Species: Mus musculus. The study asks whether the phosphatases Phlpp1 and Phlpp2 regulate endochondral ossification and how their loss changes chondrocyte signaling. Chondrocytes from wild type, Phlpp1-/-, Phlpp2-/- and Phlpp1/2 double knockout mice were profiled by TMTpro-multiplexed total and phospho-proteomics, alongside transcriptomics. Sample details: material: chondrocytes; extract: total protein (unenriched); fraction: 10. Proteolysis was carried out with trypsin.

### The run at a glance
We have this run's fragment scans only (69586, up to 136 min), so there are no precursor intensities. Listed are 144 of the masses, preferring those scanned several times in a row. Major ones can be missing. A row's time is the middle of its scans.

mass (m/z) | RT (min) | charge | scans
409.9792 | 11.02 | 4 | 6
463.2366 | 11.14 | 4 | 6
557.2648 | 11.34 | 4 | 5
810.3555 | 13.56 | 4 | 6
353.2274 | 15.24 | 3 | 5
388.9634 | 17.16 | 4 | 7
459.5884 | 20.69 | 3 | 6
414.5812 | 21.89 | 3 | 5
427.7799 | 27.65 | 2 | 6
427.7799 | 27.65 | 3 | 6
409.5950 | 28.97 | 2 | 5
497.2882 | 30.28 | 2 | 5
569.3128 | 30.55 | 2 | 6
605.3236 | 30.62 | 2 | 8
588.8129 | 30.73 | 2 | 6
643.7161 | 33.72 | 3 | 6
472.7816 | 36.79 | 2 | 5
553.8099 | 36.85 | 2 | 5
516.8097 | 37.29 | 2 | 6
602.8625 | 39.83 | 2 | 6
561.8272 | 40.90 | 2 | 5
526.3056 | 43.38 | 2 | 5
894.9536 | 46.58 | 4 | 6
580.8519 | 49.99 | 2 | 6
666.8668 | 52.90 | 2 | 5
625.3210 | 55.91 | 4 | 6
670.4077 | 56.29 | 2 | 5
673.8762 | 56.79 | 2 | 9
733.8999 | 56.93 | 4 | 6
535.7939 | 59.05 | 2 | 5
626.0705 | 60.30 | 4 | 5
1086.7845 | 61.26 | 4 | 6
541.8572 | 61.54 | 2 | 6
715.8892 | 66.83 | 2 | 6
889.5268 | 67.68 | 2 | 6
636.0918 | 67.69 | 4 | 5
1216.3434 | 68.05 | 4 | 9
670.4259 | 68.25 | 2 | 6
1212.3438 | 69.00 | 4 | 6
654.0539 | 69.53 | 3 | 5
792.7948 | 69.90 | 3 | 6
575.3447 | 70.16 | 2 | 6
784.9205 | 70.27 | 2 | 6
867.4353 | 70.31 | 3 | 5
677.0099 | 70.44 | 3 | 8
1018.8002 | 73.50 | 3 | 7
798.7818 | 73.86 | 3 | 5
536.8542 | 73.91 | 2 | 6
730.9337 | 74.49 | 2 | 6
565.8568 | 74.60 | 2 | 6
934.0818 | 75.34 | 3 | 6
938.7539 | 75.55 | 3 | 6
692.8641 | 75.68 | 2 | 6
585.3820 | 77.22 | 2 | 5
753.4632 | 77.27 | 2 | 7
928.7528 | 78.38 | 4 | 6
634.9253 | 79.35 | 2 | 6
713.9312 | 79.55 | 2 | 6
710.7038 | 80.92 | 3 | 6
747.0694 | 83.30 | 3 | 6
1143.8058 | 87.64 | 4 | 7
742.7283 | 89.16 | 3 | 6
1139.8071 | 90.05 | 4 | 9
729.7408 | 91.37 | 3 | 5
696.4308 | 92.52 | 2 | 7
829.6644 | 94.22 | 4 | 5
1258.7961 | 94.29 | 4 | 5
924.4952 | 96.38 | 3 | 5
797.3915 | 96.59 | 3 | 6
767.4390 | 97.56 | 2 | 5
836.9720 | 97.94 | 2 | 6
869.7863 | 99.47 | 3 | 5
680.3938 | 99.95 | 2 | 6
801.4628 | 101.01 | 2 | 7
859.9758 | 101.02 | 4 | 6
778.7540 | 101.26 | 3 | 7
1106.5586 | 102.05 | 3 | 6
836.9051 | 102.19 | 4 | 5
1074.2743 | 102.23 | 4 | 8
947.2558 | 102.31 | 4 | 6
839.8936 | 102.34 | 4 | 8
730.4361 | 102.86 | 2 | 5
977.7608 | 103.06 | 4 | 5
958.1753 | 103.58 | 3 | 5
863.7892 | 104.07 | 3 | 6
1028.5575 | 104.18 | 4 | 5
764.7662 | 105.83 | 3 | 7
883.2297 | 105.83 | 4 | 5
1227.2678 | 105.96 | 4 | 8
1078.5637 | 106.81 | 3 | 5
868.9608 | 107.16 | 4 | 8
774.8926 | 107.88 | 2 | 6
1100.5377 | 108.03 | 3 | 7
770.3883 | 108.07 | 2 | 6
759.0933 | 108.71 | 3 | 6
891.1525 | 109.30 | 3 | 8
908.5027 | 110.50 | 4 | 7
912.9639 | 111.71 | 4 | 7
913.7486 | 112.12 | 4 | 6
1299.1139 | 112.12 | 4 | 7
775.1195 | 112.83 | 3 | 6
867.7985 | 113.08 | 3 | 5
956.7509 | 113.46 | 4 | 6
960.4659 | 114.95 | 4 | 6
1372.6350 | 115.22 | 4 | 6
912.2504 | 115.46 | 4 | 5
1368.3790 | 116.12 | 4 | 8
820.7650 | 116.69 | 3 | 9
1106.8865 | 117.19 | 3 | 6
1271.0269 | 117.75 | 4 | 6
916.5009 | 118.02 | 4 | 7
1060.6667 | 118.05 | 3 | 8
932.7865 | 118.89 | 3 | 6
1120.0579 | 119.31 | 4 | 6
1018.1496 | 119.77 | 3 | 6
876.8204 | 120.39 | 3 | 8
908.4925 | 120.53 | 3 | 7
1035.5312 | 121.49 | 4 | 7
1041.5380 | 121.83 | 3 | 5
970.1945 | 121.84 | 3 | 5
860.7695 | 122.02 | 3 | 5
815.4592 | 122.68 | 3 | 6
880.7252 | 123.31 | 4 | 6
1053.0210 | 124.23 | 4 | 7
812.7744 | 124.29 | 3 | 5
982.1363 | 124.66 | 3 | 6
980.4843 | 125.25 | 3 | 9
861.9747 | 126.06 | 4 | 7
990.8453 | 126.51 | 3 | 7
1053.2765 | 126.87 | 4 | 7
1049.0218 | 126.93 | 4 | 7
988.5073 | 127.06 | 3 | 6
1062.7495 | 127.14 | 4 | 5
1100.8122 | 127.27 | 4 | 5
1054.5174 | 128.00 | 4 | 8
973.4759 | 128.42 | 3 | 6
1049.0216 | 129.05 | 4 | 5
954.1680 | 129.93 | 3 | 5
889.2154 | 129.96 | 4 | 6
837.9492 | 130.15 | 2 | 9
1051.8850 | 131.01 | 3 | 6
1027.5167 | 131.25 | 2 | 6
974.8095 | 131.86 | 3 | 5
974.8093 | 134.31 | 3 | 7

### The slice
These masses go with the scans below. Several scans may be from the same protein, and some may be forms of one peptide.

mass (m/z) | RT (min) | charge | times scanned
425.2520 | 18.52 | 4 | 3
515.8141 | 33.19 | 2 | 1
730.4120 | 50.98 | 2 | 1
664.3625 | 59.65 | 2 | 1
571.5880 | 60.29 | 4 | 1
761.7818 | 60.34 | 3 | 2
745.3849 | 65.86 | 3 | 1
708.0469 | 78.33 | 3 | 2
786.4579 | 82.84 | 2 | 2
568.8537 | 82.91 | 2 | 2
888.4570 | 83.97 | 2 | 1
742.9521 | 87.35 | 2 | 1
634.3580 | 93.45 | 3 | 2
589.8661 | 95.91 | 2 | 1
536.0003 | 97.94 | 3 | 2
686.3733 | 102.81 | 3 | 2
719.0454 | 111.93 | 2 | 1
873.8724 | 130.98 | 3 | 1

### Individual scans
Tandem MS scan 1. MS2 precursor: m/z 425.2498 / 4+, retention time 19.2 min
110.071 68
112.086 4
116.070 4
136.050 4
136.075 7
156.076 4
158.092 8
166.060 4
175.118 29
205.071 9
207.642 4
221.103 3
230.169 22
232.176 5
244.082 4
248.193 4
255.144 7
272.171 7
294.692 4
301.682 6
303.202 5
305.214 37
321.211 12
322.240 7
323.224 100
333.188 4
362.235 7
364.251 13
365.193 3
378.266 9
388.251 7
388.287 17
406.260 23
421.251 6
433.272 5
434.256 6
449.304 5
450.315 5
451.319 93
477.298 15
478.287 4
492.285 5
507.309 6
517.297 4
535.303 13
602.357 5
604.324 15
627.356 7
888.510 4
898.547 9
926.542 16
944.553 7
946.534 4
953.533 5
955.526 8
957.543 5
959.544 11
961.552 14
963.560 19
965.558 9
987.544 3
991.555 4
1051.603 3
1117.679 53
Matched peaks: no ion series assigned
Peptide: no reliable match

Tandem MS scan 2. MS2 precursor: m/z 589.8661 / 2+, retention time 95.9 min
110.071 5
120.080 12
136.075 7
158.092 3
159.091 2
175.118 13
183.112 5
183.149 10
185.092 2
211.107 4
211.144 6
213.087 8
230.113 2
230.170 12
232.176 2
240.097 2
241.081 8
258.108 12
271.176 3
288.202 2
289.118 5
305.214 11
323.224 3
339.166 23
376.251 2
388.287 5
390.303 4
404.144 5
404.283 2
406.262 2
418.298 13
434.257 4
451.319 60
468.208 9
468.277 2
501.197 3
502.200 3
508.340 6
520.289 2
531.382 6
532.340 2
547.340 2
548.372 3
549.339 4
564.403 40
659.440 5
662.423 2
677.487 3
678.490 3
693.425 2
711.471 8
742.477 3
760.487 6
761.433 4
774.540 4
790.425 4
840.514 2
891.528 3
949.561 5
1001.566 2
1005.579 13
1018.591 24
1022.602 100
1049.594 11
Matched peaks: 175.118 (y1 +R), 288.202 (y2 +L), 520.289 (y4 +TM), 761.433 (y6 +LQ), 418.298 (b1 +[TMTpro]-I), 531.382 (b2 +L), 659.440 (b3 +Q), 760.487 (b4 +T), 891.528 (b5 +M), 158.092 (y1-NH3), 271.176 (y2-NH3), 742.477 (b4-H2O), 390.303 (a1), 305.214 (intact tag)
Peptide: [TMTpro]-ILQTMLR
Conf.: 0.90
From: Integrator complex subunit 4 (Ints4, Q8CIM8)

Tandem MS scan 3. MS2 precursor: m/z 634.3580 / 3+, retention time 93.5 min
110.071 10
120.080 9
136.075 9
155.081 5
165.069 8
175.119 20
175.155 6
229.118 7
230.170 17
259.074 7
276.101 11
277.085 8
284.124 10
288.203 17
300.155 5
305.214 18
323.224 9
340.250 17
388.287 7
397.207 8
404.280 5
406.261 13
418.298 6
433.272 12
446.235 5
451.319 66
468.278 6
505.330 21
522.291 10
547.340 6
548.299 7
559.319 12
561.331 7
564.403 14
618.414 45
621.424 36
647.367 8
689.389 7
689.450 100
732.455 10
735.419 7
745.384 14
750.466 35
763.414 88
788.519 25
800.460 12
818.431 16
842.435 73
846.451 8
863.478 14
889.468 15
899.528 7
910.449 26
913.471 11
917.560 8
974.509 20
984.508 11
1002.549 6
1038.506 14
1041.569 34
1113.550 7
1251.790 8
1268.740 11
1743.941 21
Matched peaks: 175.119 (y1 +R), 446.235 (y4 +VGD), 559.319 (y5 +L), 745.384 (y7 +GE), 842.435 (y8 +P), 913.471 (y9 +A), 984.508 (y10 +A), 1113.550 (y11 +E), 406.261 (b1 +[TMTpro]-T), 505.330 (b2 +V), 618.414 (b3 +L), 689.450 (b4 +A), 788.519 (b5 +V), 917.560 (b6 +E), 284.124 (PGE internal), 300.155 (AVE internal), 397.207 (PGEL internal), 305.214 (intact tag)
Peptide: [TMTpro]-TVLAVEAAPGELVGDR
Conf.: 0.99
From: TBC1 domain family member 2B (Tbc1d2b, Q3U0J8)

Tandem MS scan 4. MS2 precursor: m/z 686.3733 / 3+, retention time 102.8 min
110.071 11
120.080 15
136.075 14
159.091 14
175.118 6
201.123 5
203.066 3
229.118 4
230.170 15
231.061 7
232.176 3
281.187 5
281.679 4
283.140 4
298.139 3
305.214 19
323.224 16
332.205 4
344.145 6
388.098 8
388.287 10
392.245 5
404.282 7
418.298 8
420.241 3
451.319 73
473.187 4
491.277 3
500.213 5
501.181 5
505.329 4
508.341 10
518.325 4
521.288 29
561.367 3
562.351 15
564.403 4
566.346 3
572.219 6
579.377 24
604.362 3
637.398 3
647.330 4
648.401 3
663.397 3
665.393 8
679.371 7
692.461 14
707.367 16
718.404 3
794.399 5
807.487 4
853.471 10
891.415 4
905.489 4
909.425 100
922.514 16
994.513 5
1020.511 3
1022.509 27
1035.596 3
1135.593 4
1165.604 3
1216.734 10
Matched peaks: 451.319 (y1 +K[TMTpro]), 579.377 (y2 +Q), 692.461 (y3 +L), 807.487 (y4 +D), 922.514 (y5 +N[Deamidated]), 1035.596 (y6 +L), 392.245 (b1 +[TMTpro]-S), 521.288 (b2 +E), 707.367 (b3 +W), 794.399 (b4 +S), 909.425 (b5 +D), 1022.509 (b6 +L), 1135.593 (b7 +L), 561.367 (y2-H2O), 562.351 (y2-NH3), 281.679 (y2-NH3++), 905.489 (y5-NH3), 891.415 (b5-H2O), 679.371 (a3), 994.513 (a6), 201.123 (DL-CO internal), 203.066 (SD internal), 229.118 (DL internal), 231.061 (N[Deamidated]D internal), 344.145 (LN[Deamidated]D internal), 159.091 (imm W), 305.214 (intact tag)
Peptide: [TMTpro]-SEWSDLLN[Deamidated]DLQK[TMTpro]
Conf.: 0.99
From: ATP-dependent 6-phosphofructokinase, muscle type (Pfkm, P47857)

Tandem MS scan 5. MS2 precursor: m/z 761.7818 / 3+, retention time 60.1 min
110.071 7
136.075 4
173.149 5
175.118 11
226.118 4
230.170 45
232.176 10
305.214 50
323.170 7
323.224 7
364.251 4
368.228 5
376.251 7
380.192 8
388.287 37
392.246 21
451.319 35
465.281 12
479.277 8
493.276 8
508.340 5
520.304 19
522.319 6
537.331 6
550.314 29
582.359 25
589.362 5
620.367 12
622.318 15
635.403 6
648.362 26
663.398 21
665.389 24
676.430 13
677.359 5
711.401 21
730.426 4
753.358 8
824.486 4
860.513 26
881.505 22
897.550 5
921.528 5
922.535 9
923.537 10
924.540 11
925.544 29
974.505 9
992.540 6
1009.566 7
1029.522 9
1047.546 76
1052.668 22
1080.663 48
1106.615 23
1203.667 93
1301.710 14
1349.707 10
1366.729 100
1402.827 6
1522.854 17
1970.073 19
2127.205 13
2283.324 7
Matched peaks: 451.319 (y1 +K[TMTpro]), 582.359 (y2 +M), 711.401 (y3 +E), 824.486 (y4 +I), 881.505 (y5 +G), 1009.566 (y6 +Q), 1106.615 (y7 +P), 1203.667 (y8 +P), 392.246 (b1 +[TMTpro]-S), 520.304 (b2 +Q), 648.362 (b3 +Q), 1080.663 (b4 +K[TMTpro]), 589.362 (b5++ +P), 1402.827 (b7 +PQ), 730.426 (b8++ +G), 992.540 (y6-NH3), 364.251 (a1), 620.367 (a3), 1052.668 (a4), 2283.324 (p), 323.170 (PPQ internal), 380.192 (PPQG internal), 493.276 (PPQGI internal), 622.318 (PPQGIE internal), 305.214 (intact tag)
Peptide: [TMTpro]-SQQK[TMTpro]PPQGIEMK[TMTpro]
Conf.: 0.99
From: Phosphoacetylglucosamine mutase (Pgm3, Q9CYR6)

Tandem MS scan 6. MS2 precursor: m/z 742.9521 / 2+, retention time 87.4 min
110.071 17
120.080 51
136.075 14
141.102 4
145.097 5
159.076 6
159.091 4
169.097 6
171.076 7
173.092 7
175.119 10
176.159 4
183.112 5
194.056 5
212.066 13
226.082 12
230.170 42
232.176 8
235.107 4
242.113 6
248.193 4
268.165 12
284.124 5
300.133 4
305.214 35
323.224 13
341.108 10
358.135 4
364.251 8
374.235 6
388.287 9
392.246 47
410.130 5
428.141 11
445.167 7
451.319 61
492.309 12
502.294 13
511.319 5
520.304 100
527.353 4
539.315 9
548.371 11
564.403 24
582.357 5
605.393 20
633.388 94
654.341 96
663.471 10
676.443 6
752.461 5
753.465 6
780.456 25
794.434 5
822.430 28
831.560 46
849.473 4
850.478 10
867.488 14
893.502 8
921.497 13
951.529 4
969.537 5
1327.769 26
Matched peaks: 451.319 (y1 +K[TMTpro]), 564.403 (y2 +L), 663.471 (y3 +V), 831.560 (y5 +PA), 392.246 (b1 +[TMTpro]-S), 539.315 (b2 +F), 654.341 (b3 +D), 822.430 (b5 +PA), 921.497 (b6 +V), 364.251 (a1), 511.319 (a2), 794.434 (a5), 893.502 (a6), 268.165 (PAV internal), 284.124 (DPA internal), 120.080 (imm F), 305.214 (intact tag)
Peptide: [TMTpro]-SFDPAVLK[TMTpro]
Conf.: 0.99
From: Alpha-ketoglutarate-dependent dioxygenase FTO (Fto, Q8BGW1)

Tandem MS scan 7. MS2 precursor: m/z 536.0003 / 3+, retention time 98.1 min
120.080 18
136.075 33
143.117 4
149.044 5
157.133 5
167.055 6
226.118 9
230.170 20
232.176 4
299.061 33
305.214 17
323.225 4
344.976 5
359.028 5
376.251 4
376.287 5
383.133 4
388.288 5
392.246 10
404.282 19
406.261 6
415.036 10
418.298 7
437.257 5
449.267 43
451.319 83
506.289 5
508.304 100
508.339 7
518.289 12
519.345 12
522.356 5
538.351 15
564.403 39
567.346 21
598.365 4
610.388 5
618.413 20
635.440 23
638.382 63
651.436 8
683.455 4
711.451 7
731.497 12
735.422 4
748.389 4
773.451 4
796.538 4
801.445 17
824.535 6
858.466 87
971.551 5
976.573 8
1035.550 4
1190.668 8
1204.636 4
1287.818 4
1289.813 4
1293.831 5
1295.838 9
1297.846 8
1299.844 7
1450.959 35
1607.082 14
Matched peaks: 451.319 (y1 +K[TMTpro]), 564.403 (y2 +L), 635.440 (y3 +A), 404.282 (b1 +[TMTpro]-V), 567.346 (b2 +Y), 638.382 (b3 +A), 801.445 (b4 +Y), 858.466 (b5 +G), 971.551 (b6 +L), 618.413 (y3-NH3), 731.497 (y4-NH3), 376.287 (a1), 610.388 (a3), 773.451 (a4), 136.075 (imm Y), 305.214 (intact tag)
Peptide: [TMTpro]-VYAYGLALK[TMTpro]
Conf.: 0.99
From: ADP-sugar pyrophosphatase (Nudt5, Q9JKX6)

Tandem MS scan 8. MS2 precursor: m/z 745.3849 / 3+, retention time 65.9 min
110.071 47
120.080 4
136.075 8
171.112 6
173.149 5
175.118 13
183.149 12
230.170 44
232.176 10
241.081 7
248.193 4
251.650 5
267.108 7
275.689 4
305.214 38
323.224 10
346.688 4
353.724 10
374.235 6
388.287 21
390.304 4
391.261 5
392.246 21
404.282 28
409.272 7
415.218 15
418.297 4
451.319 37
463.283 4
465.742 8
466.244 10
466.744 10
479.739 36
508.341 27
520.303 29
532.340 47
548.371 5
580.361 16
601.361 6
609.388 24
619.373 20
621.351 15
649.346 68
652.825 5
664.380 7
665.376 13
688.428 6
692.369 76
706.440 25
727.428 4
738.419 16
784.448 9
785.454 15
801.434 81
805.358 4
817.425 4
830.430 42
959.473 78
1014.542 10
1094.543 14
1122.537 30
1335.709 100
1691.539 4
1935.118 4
Matched peaks: 451.319 (y1 +K[TMTpro]), 580.361 (y2 +E), 727.428 (y3 +F), 784.448 (y4 +G), 1014.542 (y6 +TE), 404.282 (b1 +[TMTpro]-V), 532.340 (b2 +Q), 692.369 (b3 +C[Carbamidomethyl]), 415.218 (b4++ +H), 479.739 (b5++ +E), 664.380 (a3), 110.071 (imm H), 120.080 (imm F), 136.075 (imm Y), 305.214 (intact tag)
Peptide: [TMTpro]-VQC[Carbamidomethyl]HEYVTEGFEK[TMTpro]
Conf.: 0.99
From: Prostaglandin reductase 1 (Ptgr1, Q91YR9)

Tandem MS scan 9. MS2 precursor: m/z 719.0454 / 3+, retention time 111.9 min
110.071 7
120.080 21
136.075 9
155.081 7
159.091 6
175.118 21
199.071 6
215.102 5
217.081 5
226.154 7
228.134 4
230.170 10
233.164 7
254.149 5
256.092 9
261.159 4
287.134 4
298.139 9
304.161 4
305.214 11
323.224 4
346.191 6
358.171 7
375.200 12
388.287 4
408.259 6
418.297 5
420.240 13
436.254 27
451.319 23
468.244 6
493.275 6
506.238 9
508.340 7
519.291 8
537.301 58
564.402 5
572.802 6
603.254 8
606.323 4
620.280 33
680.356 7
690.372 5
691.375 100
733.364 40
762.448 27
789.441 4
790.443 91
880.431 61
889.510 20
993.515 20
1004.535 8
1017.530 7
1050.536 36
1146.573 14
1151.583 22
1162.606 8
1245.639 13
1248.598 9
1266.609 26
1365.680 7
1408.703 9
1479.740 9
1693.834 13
Matched peaks: 175.118 (y1 +R), 304.161 (y2 +E), 375.200 (y3 +A), 506.238 (y4 +M), 620.280 (y5 +N), 733.364 (y6 +I), 880.431 (y7 +F), 993.515 (y8 +L), 1050.536 (y9 +G), 1151.583 (y10 +T), 1266.609 (y11 +D), 1365.680 (y12 +V), 436.254 (b1 +[TMTpro]-M), 537.301 (b2 +T), 691.375 (b4 +PG), 790.443 (b5 +V), 889.510 (b6 +V), 1004.535 (b7 +D), 1162.606 (b9 +TG), 287.134 (y2-NH3), 358.171 (y3-NH3), 603.254 (y5-NH3), 1248.598 (y11-H2O), 519.291 (b2-H2O), 408.259 (a1), 762.448 (a5), 155.081 (PG internal), 199.071 (DT-H2O internal), 215.102 (VD internal), 217.081 (DT internal), 228.134 (IN internal), 233.164 (LF-CO internal), 254.149 (PGV internal), 261.159 (LF internal), 468.244 (PGVVD internal), 120.080 (imm F), 305.214 (intact tag)
Peptide: [TMTpro]-MTPGVVDTGLFINMAER
Conf.: 0.99
From: Ribose-5-phosphate isomerase (Rpia, P47968)

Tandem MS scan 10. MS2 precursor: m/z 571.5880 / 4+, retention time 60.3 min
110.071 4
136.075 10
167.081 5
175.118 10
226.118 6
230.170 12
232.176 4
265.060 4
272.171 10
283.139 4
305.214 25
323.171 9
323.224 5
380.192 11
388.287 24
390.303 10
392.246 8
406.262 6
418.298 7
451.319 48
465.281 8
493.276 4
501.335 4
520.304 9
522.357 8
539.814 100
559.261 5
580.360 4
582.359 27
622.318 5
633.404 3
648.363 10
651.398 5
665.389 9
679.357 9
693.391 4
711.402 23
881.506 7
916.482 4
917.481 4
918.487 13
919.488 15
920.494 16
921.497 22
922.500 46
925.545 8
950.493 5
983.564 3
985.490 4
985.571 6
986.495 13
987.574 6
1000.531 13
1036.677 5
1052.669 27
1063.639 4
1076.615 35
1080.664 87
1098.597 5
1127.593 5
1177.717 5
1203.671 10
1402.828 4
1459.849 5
The same neutral mass as scan 5, in a different charge state and at about the same time. Shared peaks include that scan's b3, b4, b7, y1, y2, y3, y5 and y8.
Matched peaks: 451.319 (y1 +K[TMTpro]), 582.359 (y2 +M), 711.402 (y3 +E), 881.506 (y5 +GI), 1203.671 (y8 +PPQ), 392.246 (b1 +[TMTpro]-S), 520.304 (b2 +Q), 648.363 (b3 +Q), 1080.664 (b4 +K[TMTpro]), 1177.717 (b5 +P), 1402.828 (b7 +PQ), 1459.849 (b8 +G), 693.391 (y3-H2O), 1063.639 (b4-NH3), 580.360 (b5-H2O++), 1052.669 (a4), 283.139 (PQG internal), 323.171 (PPQ internal), 380.192 (PPQG internal), 493.276 (PPQGI internal), 622.318 (PPQGIE internal), 305.214 (intact tag)
Peptide: [TMTpro]-SQQK[TMTpro]PPQGIEMK[TMTpro]
Conf.: 0.99
From: Phosphoacetylglucosamine mutase (Pgm3, Q9CYR6)

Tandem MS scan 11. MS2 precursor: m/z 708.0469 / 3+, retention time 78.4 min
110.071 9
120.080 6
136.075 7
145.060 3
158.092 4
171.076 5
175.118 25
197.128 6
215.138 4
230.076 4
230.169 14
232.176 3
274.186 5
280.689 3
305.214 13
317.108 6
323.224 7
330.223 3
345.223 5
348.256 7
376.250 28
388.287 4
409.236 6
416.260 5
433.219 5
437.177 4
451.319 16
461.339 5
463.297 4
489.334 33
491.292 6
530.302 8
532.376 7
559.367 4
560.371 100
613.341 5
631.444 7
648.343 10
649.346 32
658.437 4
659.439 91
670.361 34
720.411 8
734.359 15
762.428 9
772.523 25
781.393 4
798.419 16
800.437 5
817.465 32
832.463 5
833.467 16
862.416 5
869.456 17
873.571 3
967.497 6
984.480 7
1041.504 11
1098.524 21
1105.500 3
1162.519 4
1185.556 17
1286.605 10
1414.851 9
Matched peaks: 175.118 (y1 +R), 274.186 (y2 +V), 345.223 (y3 +A), 416.260 (y4 +A), 530.302 (y5 +N), 734.359 (y7 +GM[Oxidation]), 862.416 (y8 +Q), 1105.500 (y11 +GDA), 1162.519 (y12 +G), 376.250 (b1 +[TMTpro]-A), 489.334 (b2 +I), 560.371 (b3 +A), 659.439 (b4 +V), 772.523 (b5 +L), 873.571 (b6 +T), 158.092 (y1-NH3), 613.341 (y6-CH4SO), 670.361 (y7-CH4SO), 798.419 (y8-CH4SO), 869.456 (y9-CH4SO), 984.480 (y10-CH4SO), 1041.504 (y11-CH4SO), 1098.524 (y12-CH4SO), 1185.556 (y13-CH4SO), 1286.605 (y14-CH4SO), 348.256 (a1), 461.339 (a2), 532.376 (a3), 631.444 (a4), 145.060 (SG internal), 197.128 (LT-H2O internal), 215.138 (LT internal), 230.076 (GGD internal), 317.108 (SGGD internal), 305.214 (intact tag)
Peptide: [TMTpro]-AIAVLTSGGDAQGM[Oxidation]NAAVR
Conf.: 0.99
From: ATP-dependent 6-phosphofructokinase, muscle type (Pfkm, P47857)
Likely co-fragmented peptide: [TMTpro]-AASDIAMTELPPTHPIR (3+, m/z 708.72): 649.346 (b4), 720.411 (y6), 762.428 (b5), 817.465 (y7), 833.467 (b6)

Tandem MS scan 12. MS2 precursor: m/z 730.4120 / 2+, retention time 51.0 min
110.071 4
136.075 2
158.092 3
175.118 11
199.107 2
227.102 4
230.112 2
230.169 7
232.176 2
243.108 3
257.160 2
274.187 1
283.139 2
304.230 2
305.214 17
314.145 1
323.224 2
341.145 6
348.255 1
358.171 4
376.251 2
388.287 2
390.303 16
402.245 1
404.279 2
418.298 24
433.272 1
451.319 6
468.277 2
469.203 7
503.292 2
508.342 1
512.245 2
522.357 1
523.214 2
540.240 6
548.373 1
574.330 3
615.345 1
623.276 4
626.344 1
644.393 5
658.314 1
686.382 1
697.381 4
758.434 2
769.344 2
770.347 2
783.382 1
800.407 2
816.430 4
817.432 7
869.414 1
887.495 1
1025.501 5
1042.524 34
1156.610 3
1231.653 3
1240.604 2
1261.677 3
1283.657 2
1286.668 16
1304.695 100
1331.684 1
Matched peaks: 175.118 (y1 +R), 274.187 (y2 +V), 402.245 (y3 +Q), 503.292 (y4 +T), 574.330 (y5 +A), 816.430 (y7 +NQ), 1042.524 (y9 +PE), 418.298 (b1 +[TMTpro]-L), 644.393 (b3 +PE), 758.434 (b4 +N), 158.092 (y1-NH3), 257.160 (y2-NH3), 1025.501 (y9-NH3), 390.303 (a1), 314.145 (NQA internal), 341.145 (PEN internal), 469.203 (PENQ internal), 540.240 (PENQA internal), 305.214 (intact tag)
Peptide: [TMTpro]-LPENQATQVR
Conf.: 0.99
From: Integrator complex subunit 4 (Ints4, Q8CIM8)

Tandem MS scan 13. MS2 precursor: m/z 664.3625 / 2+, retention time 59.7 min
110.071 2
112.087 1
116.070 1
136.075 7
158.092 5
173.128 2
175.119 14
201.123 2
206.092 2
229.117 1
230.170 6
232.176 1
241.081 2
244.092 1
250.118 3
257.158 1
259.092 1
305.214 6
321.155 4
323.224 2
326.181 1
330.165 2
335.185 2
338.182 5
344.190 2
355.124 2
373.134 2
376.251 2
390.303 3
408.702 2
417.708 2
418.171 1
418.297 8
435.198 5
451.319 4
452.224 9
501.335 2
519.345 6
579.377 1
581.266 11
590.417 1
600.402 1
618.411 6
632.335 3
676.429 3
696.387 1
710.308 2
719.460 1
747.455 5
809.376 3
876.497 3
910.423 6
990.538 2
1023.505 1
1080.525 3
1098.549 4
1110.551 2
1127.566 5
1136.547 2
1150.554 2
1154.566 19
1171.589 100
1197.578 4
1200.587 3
Matched peaks: 175.119 (y1 +R), 338.182 (y2 +Y), 452.224 (y3 +N), 581.266 (y4 +E), 710.308 (y5 +E), 809.376 (y6 +V), 910.423 (y7 +T), 418.297 (b1 +[TMTpro]-L), 519.345 (b2 +T), 618.411 (b3 +V), 747.455 (b4 +E), 876.497 (b5 +E), 990.538 (b6 +N), 158.092 (y1-NH3), 321.155 (y2-NH3), 435.198 (y3-NH3), 501.335 (b2-H2O), 600.402 (b3-H2O), 390.303 (a1), 590.417 (a3), 719.460 (a4), 330.165 (TVE internal), 355.124 (EEN-H2O internal), 373.134 (EEN internal), 112.087 (imm R-NH3), 136.075 (imm Y), 305.214 (intact tag)
Peptide: [TMTpro]-LTVEENYR
Conf.: 0.99
From: Melanoma inhibitory activity protein 2 (Mia2, Q91ZV0)

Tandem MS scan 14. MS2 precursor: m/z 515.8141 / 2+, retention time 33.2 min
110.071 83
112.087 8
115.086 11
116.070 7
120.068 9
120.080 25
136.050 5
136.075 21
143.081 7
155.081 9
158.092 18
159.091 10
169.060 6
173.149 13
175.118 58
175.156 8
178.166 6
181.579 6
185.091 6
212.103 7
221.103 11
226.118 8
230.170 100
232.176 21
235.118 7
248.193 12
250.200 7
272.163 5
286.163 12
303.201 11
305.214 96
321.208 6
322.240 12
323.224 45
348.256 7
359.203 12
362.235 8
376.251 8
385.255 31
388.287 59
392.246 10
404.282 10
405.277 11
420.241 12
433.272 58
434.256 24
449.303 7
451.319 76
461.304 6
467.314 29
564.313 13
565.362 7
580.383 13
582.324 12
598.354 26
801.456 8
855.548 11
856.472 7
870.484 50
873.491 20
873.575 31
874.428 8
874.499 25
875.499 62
Matched peaks: no ion series assigned
Peptide: unknown

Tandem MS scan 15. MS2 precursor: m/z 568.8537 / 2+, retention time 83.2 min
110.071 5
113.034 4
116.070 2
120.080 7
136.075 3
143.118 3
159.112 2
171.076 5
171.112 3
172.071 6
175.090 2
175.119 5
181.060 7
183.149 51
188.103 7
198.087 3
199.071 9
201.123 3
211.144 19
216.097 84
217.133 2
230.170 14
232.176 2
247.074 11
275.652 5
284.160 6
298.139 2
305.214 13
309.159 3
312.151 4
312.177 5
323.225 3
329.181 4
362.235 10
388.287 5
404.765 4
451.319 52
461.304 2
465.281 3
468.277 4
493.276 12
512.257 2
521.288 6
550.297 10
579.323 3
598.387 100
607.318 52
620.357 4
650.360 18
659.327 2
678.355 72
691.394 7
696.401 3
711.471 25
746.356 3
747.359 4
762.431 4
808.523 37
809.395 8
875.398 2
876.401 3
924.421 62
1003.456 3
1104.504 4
Matched peaks: 451.319 (y1 +K[TMTpro]), 598.387 (y2 +F), 711.471 (y3 +I), 808.523 (y4 +P), 404.765 (y4++), 461.304 (y5++ +L), 216.097 (b2 +TN), 329.181 (b3 +L), 198.087 (b2-H2O), 199.071 (b2-NH3), 312.151 (b3-NH3), 188.103 (a2), 183.149 (LP-CO internal), 211.144 (LP internal), 120.080 (imm F), 305.214 (intact tag)
Peptide: TNLPIFK[TMTpro]
Conf.: 0.98
From: Sorting nexin-3 (Snx3, O70492) (or a close relative)

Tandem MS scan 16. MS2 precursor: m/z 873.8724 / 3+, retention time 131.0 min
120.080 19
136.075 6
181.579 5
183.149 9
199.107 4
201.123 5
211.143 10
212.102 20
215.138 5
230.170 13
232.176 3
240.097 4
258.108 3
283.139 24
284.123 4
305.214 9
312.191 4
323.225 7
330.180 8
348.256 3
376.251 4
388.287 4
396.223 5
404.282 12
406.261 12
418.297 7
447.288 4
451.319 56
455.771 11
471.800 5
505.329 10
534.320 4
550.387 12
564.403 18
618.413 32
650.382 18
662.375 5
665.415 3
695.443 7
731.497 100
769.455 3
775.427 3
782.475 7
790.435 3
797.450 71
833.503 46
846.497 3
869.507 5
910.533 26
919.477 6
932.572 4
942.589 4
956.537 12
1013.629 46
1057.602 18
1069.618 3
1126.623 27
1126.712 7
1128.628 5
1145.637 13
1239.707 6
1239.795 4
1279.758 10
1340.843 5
Matched peaks: 451.319 (y1 +K[TMTpro]), 564.403 (y2 +I), 695.443 (y3 +M), 782.475 (y4 +S), 869.507 (y5 +S), 956.537 (y6 +S), 1069.618 (y7 +I), 1279.758 (y9 +PL), 404.282 (b1 +[TMTpro]-V), 505.329 (b2 +T), 618.413 (b3 +I), 731.497 (b4 +L), 942.589 (b6 +PN), 1013.629 (b7 +A), 1126.712 (b8 +L), 1239.795 (b9 +I), 1340.843 (b10 +T), 183.149 (LP-CO internal), 199.107 (TP internal), 201.123 (IS internal), 211.143 (LP internal), 212.102 (PN internal), 215.138 (TI internal), 283.139 (PNA internal), 312.191 (ITP internal), 396.223 (LPNA internal), 305.214 (intact tag)
Peptide: [TMTpro]-VTILPNALITPLISSSMIK[TMTpro]
Conf.: 0.99
From: Nuclear factor of activated T-cells 5 (Nfat5, Q9WV30)
Likely co-fragmented peptide: [TMTpro]-TPFFIFSLAESAAVPADVK[TMTpro] (3+, m/z 873.50): 550.387 (y2), 650.382 (b3), 665.415 (y3), 797.450 (b4), 833.503 (y5), 910.533 (b5), 932.572 (y6), 1057.602 (b6)

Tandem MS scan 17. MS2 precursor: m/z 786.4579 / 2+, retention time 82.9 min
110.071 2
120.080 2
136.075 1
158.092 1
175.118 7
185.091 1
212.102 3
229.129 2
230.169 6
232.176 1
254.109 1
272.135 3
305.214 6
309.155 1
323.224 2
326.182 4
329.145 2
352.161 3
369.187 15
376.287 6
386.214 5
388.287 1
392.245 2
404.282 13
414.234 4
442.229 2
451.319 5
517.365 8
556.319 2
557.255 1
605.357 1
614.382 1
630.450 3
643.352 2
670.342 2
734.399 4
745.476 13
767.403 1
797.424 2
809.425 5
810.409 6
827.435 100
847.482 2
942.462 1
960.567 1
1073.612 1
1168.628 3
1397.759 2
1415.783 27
Matched peaks: 175.118 (y1 +R), 386.214 (y3 +PN), 556.319 (y5 +GL), 643.352 (y6 +S), 827.435 (y8 +PS), 942.462 (y9 +D), 1168.628 (y11 +LI), 404.282 (b1 +[TMTpro]-V), 517.365 (b2 +L), 630.450 (b3 +I), 745.476 (b4 +D), 1073.612 (b8), 158.092 (y1-NH3), 272.135 (y2-NH3), 369.187 (y3-NH3), 809.425 (y8-H2O), 810.409 (y8-NH3), 376.287 (a1), 185.091 (PS internal), 212.102 (PN internal), 329.145 (PSSG internal), 442.229 (PSSGL internal), 305.214 (intact tag)
Peptide: [TMTpro]-VLIDPSSGLPNR
Conf.: 0.99
From: Proteasome inhibitor PI31 subunit (Psmf1, Q8BHL8)

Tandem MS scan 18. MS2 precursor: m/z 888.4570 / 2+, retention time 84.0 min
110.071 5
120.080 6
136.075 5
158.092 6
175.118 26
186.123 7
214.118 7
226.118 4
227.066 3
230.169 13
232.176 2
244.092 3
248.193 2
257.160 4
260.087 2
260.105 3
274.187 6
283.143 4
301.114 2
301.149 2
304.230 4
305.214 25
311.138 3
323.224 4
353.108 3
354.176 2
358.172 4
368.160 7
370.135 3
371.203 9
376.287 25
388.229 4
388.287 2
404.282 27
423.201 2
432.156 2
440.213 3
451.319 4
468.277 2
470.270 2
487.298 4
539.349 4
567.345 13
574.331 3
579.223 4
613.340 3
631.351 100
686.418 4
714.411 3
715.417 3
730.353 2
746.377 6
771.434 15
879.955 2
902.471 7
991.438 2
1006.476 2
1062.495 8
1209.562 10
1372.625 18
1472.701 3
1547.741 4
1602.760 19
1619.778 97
Matched peaks: 175.118 (y1 +R), 274.187 (y2 +V), 388.229 (y3 +N), 487.298 (y4 +V), 574.331 (y5 +S), 631.351 (y6 +G), 746.377 (y7 +D), 1062.495 (y10 +GMQ), 1209.562 (y11 +F), 1372.625 (y12 +Y), 404.282 (b1 +[TMTpro]-V), 567.345 (b2 +Y), 714.411 (b3 +F), 771.434 (b4 +G), 902.471 (b5 +M), 158.092 (y1-NH3), 257.160 (y2-NH3), 371.203 (y3-NH3), 470.270 (y4-NH3), 613.340 (y6-H2O), 376.287 (a1), 539.349 (a2), 686.418 (a3), 186.123 (VN-CO internal), 214.118 (VN internal), 244.092 (QD internal), 260.087 (DGS internal), 260.105 (MQ internal), 283.143 (YF-CO internal), 301.114 (QDG internal), 301.149 (SVN internal), 311.138 (YF internal), 358.172 (GSVN internal), 368.160 (YFG internal), 432.156 (GMQD internal), 120.080 (imm F), 136.075 (imm Y), 305.214 (intact tag)
Peptide: [TMTpro]-VYFGMQDGSVNVR
Conf.: 0.99
From: Ribose-5-phosphate isomerase (Rpia, P47968)

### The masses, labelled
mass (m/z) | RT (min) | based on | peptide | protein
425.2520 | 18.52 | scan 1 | unknown | -
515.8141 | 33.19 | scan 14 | unknown | -
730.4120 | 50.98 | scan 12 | [TMTpro]-LPENQATQVR | Ints4
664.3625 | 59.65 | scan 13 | [TMTpro]-LTVEENYR | Mia2
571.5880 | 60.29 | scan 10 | [TMTpro]-SQQK[TMTpro]PPQGIEMK[TMTpro] | Pgm3
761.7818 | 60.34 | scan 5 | [TMTpro]-SQQK[TMTpro]PPQGIEMK[TMTpro] | Pgm3
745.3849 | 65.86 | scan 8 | [TMTpro]-VQC[Carbamidomethyl]HEYVTEGFEK[TMTpro] | Ptgr1
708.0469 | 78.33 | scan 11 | [TMTpro]-AIAVLTSGGDAQGM[Oxidation]NAAVR | Pfkm
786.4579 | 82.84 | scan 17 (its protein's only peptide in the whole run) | [TMTpro]-VLIDPSSGLPNR | Psmf1 (rests on one peptide)
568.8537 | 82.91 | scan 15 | TNLPIFK[TMTpro] | Snx3 (or a close relative)
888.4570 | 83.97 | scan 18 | [TMTpro]-VYFGMQDGSVNVR | Rpia
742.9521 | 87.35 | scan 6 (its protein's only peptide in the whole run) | [TMTpro]-SFDPAVLK[TMTpro] | Fto (rests on one peptide)
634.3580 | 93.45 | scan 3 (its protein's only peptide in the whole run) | [TMTpro]-TVLAVEAAPGELVGDR | Tbc1d2b (rests on one peptide)
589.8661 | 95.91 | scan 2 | [TMTpro]-ILQTMLR | Ints4
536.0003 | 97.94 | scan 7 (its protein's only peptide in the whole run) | [TMTpro]-VYAYGLALK[TMTpro] | Nudt5 (rests on one peptide)
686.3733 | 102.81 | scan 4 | [TMTpro]-SEWSDLLN[Deamidated]DLQK[TMTpro] | Pfkm
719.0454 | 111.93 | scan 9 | [TMTpro]-MTPGVVDTGLFINMAER | Rpia
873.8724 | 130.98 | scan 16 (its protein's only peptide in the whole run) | [TMTpro]-VTILPNALITPLISSSMIK[TMTpro] | Nfat5 (rests on one peptide)

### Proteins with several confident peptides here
- Scans 2 and 12: 2 peptides of Integrator complex subunit 4 (Ints4, Q8CIM8). These scans cover residues 142-151 and 799-805 of its 964 residues.
- Scans 4 and 11: 2 peptides of ATP-dependent 6-phosphofructokinase, muscle type (Pfkm, P47857). These scans cover residues 17-35 and 130-141 of its 780 residues.
- Scans 9 and 18: 2 peptides of Ribose-5-phosphate isomerase (Rpia, P47968). These scans cover residues 270-299 of its 303 residues.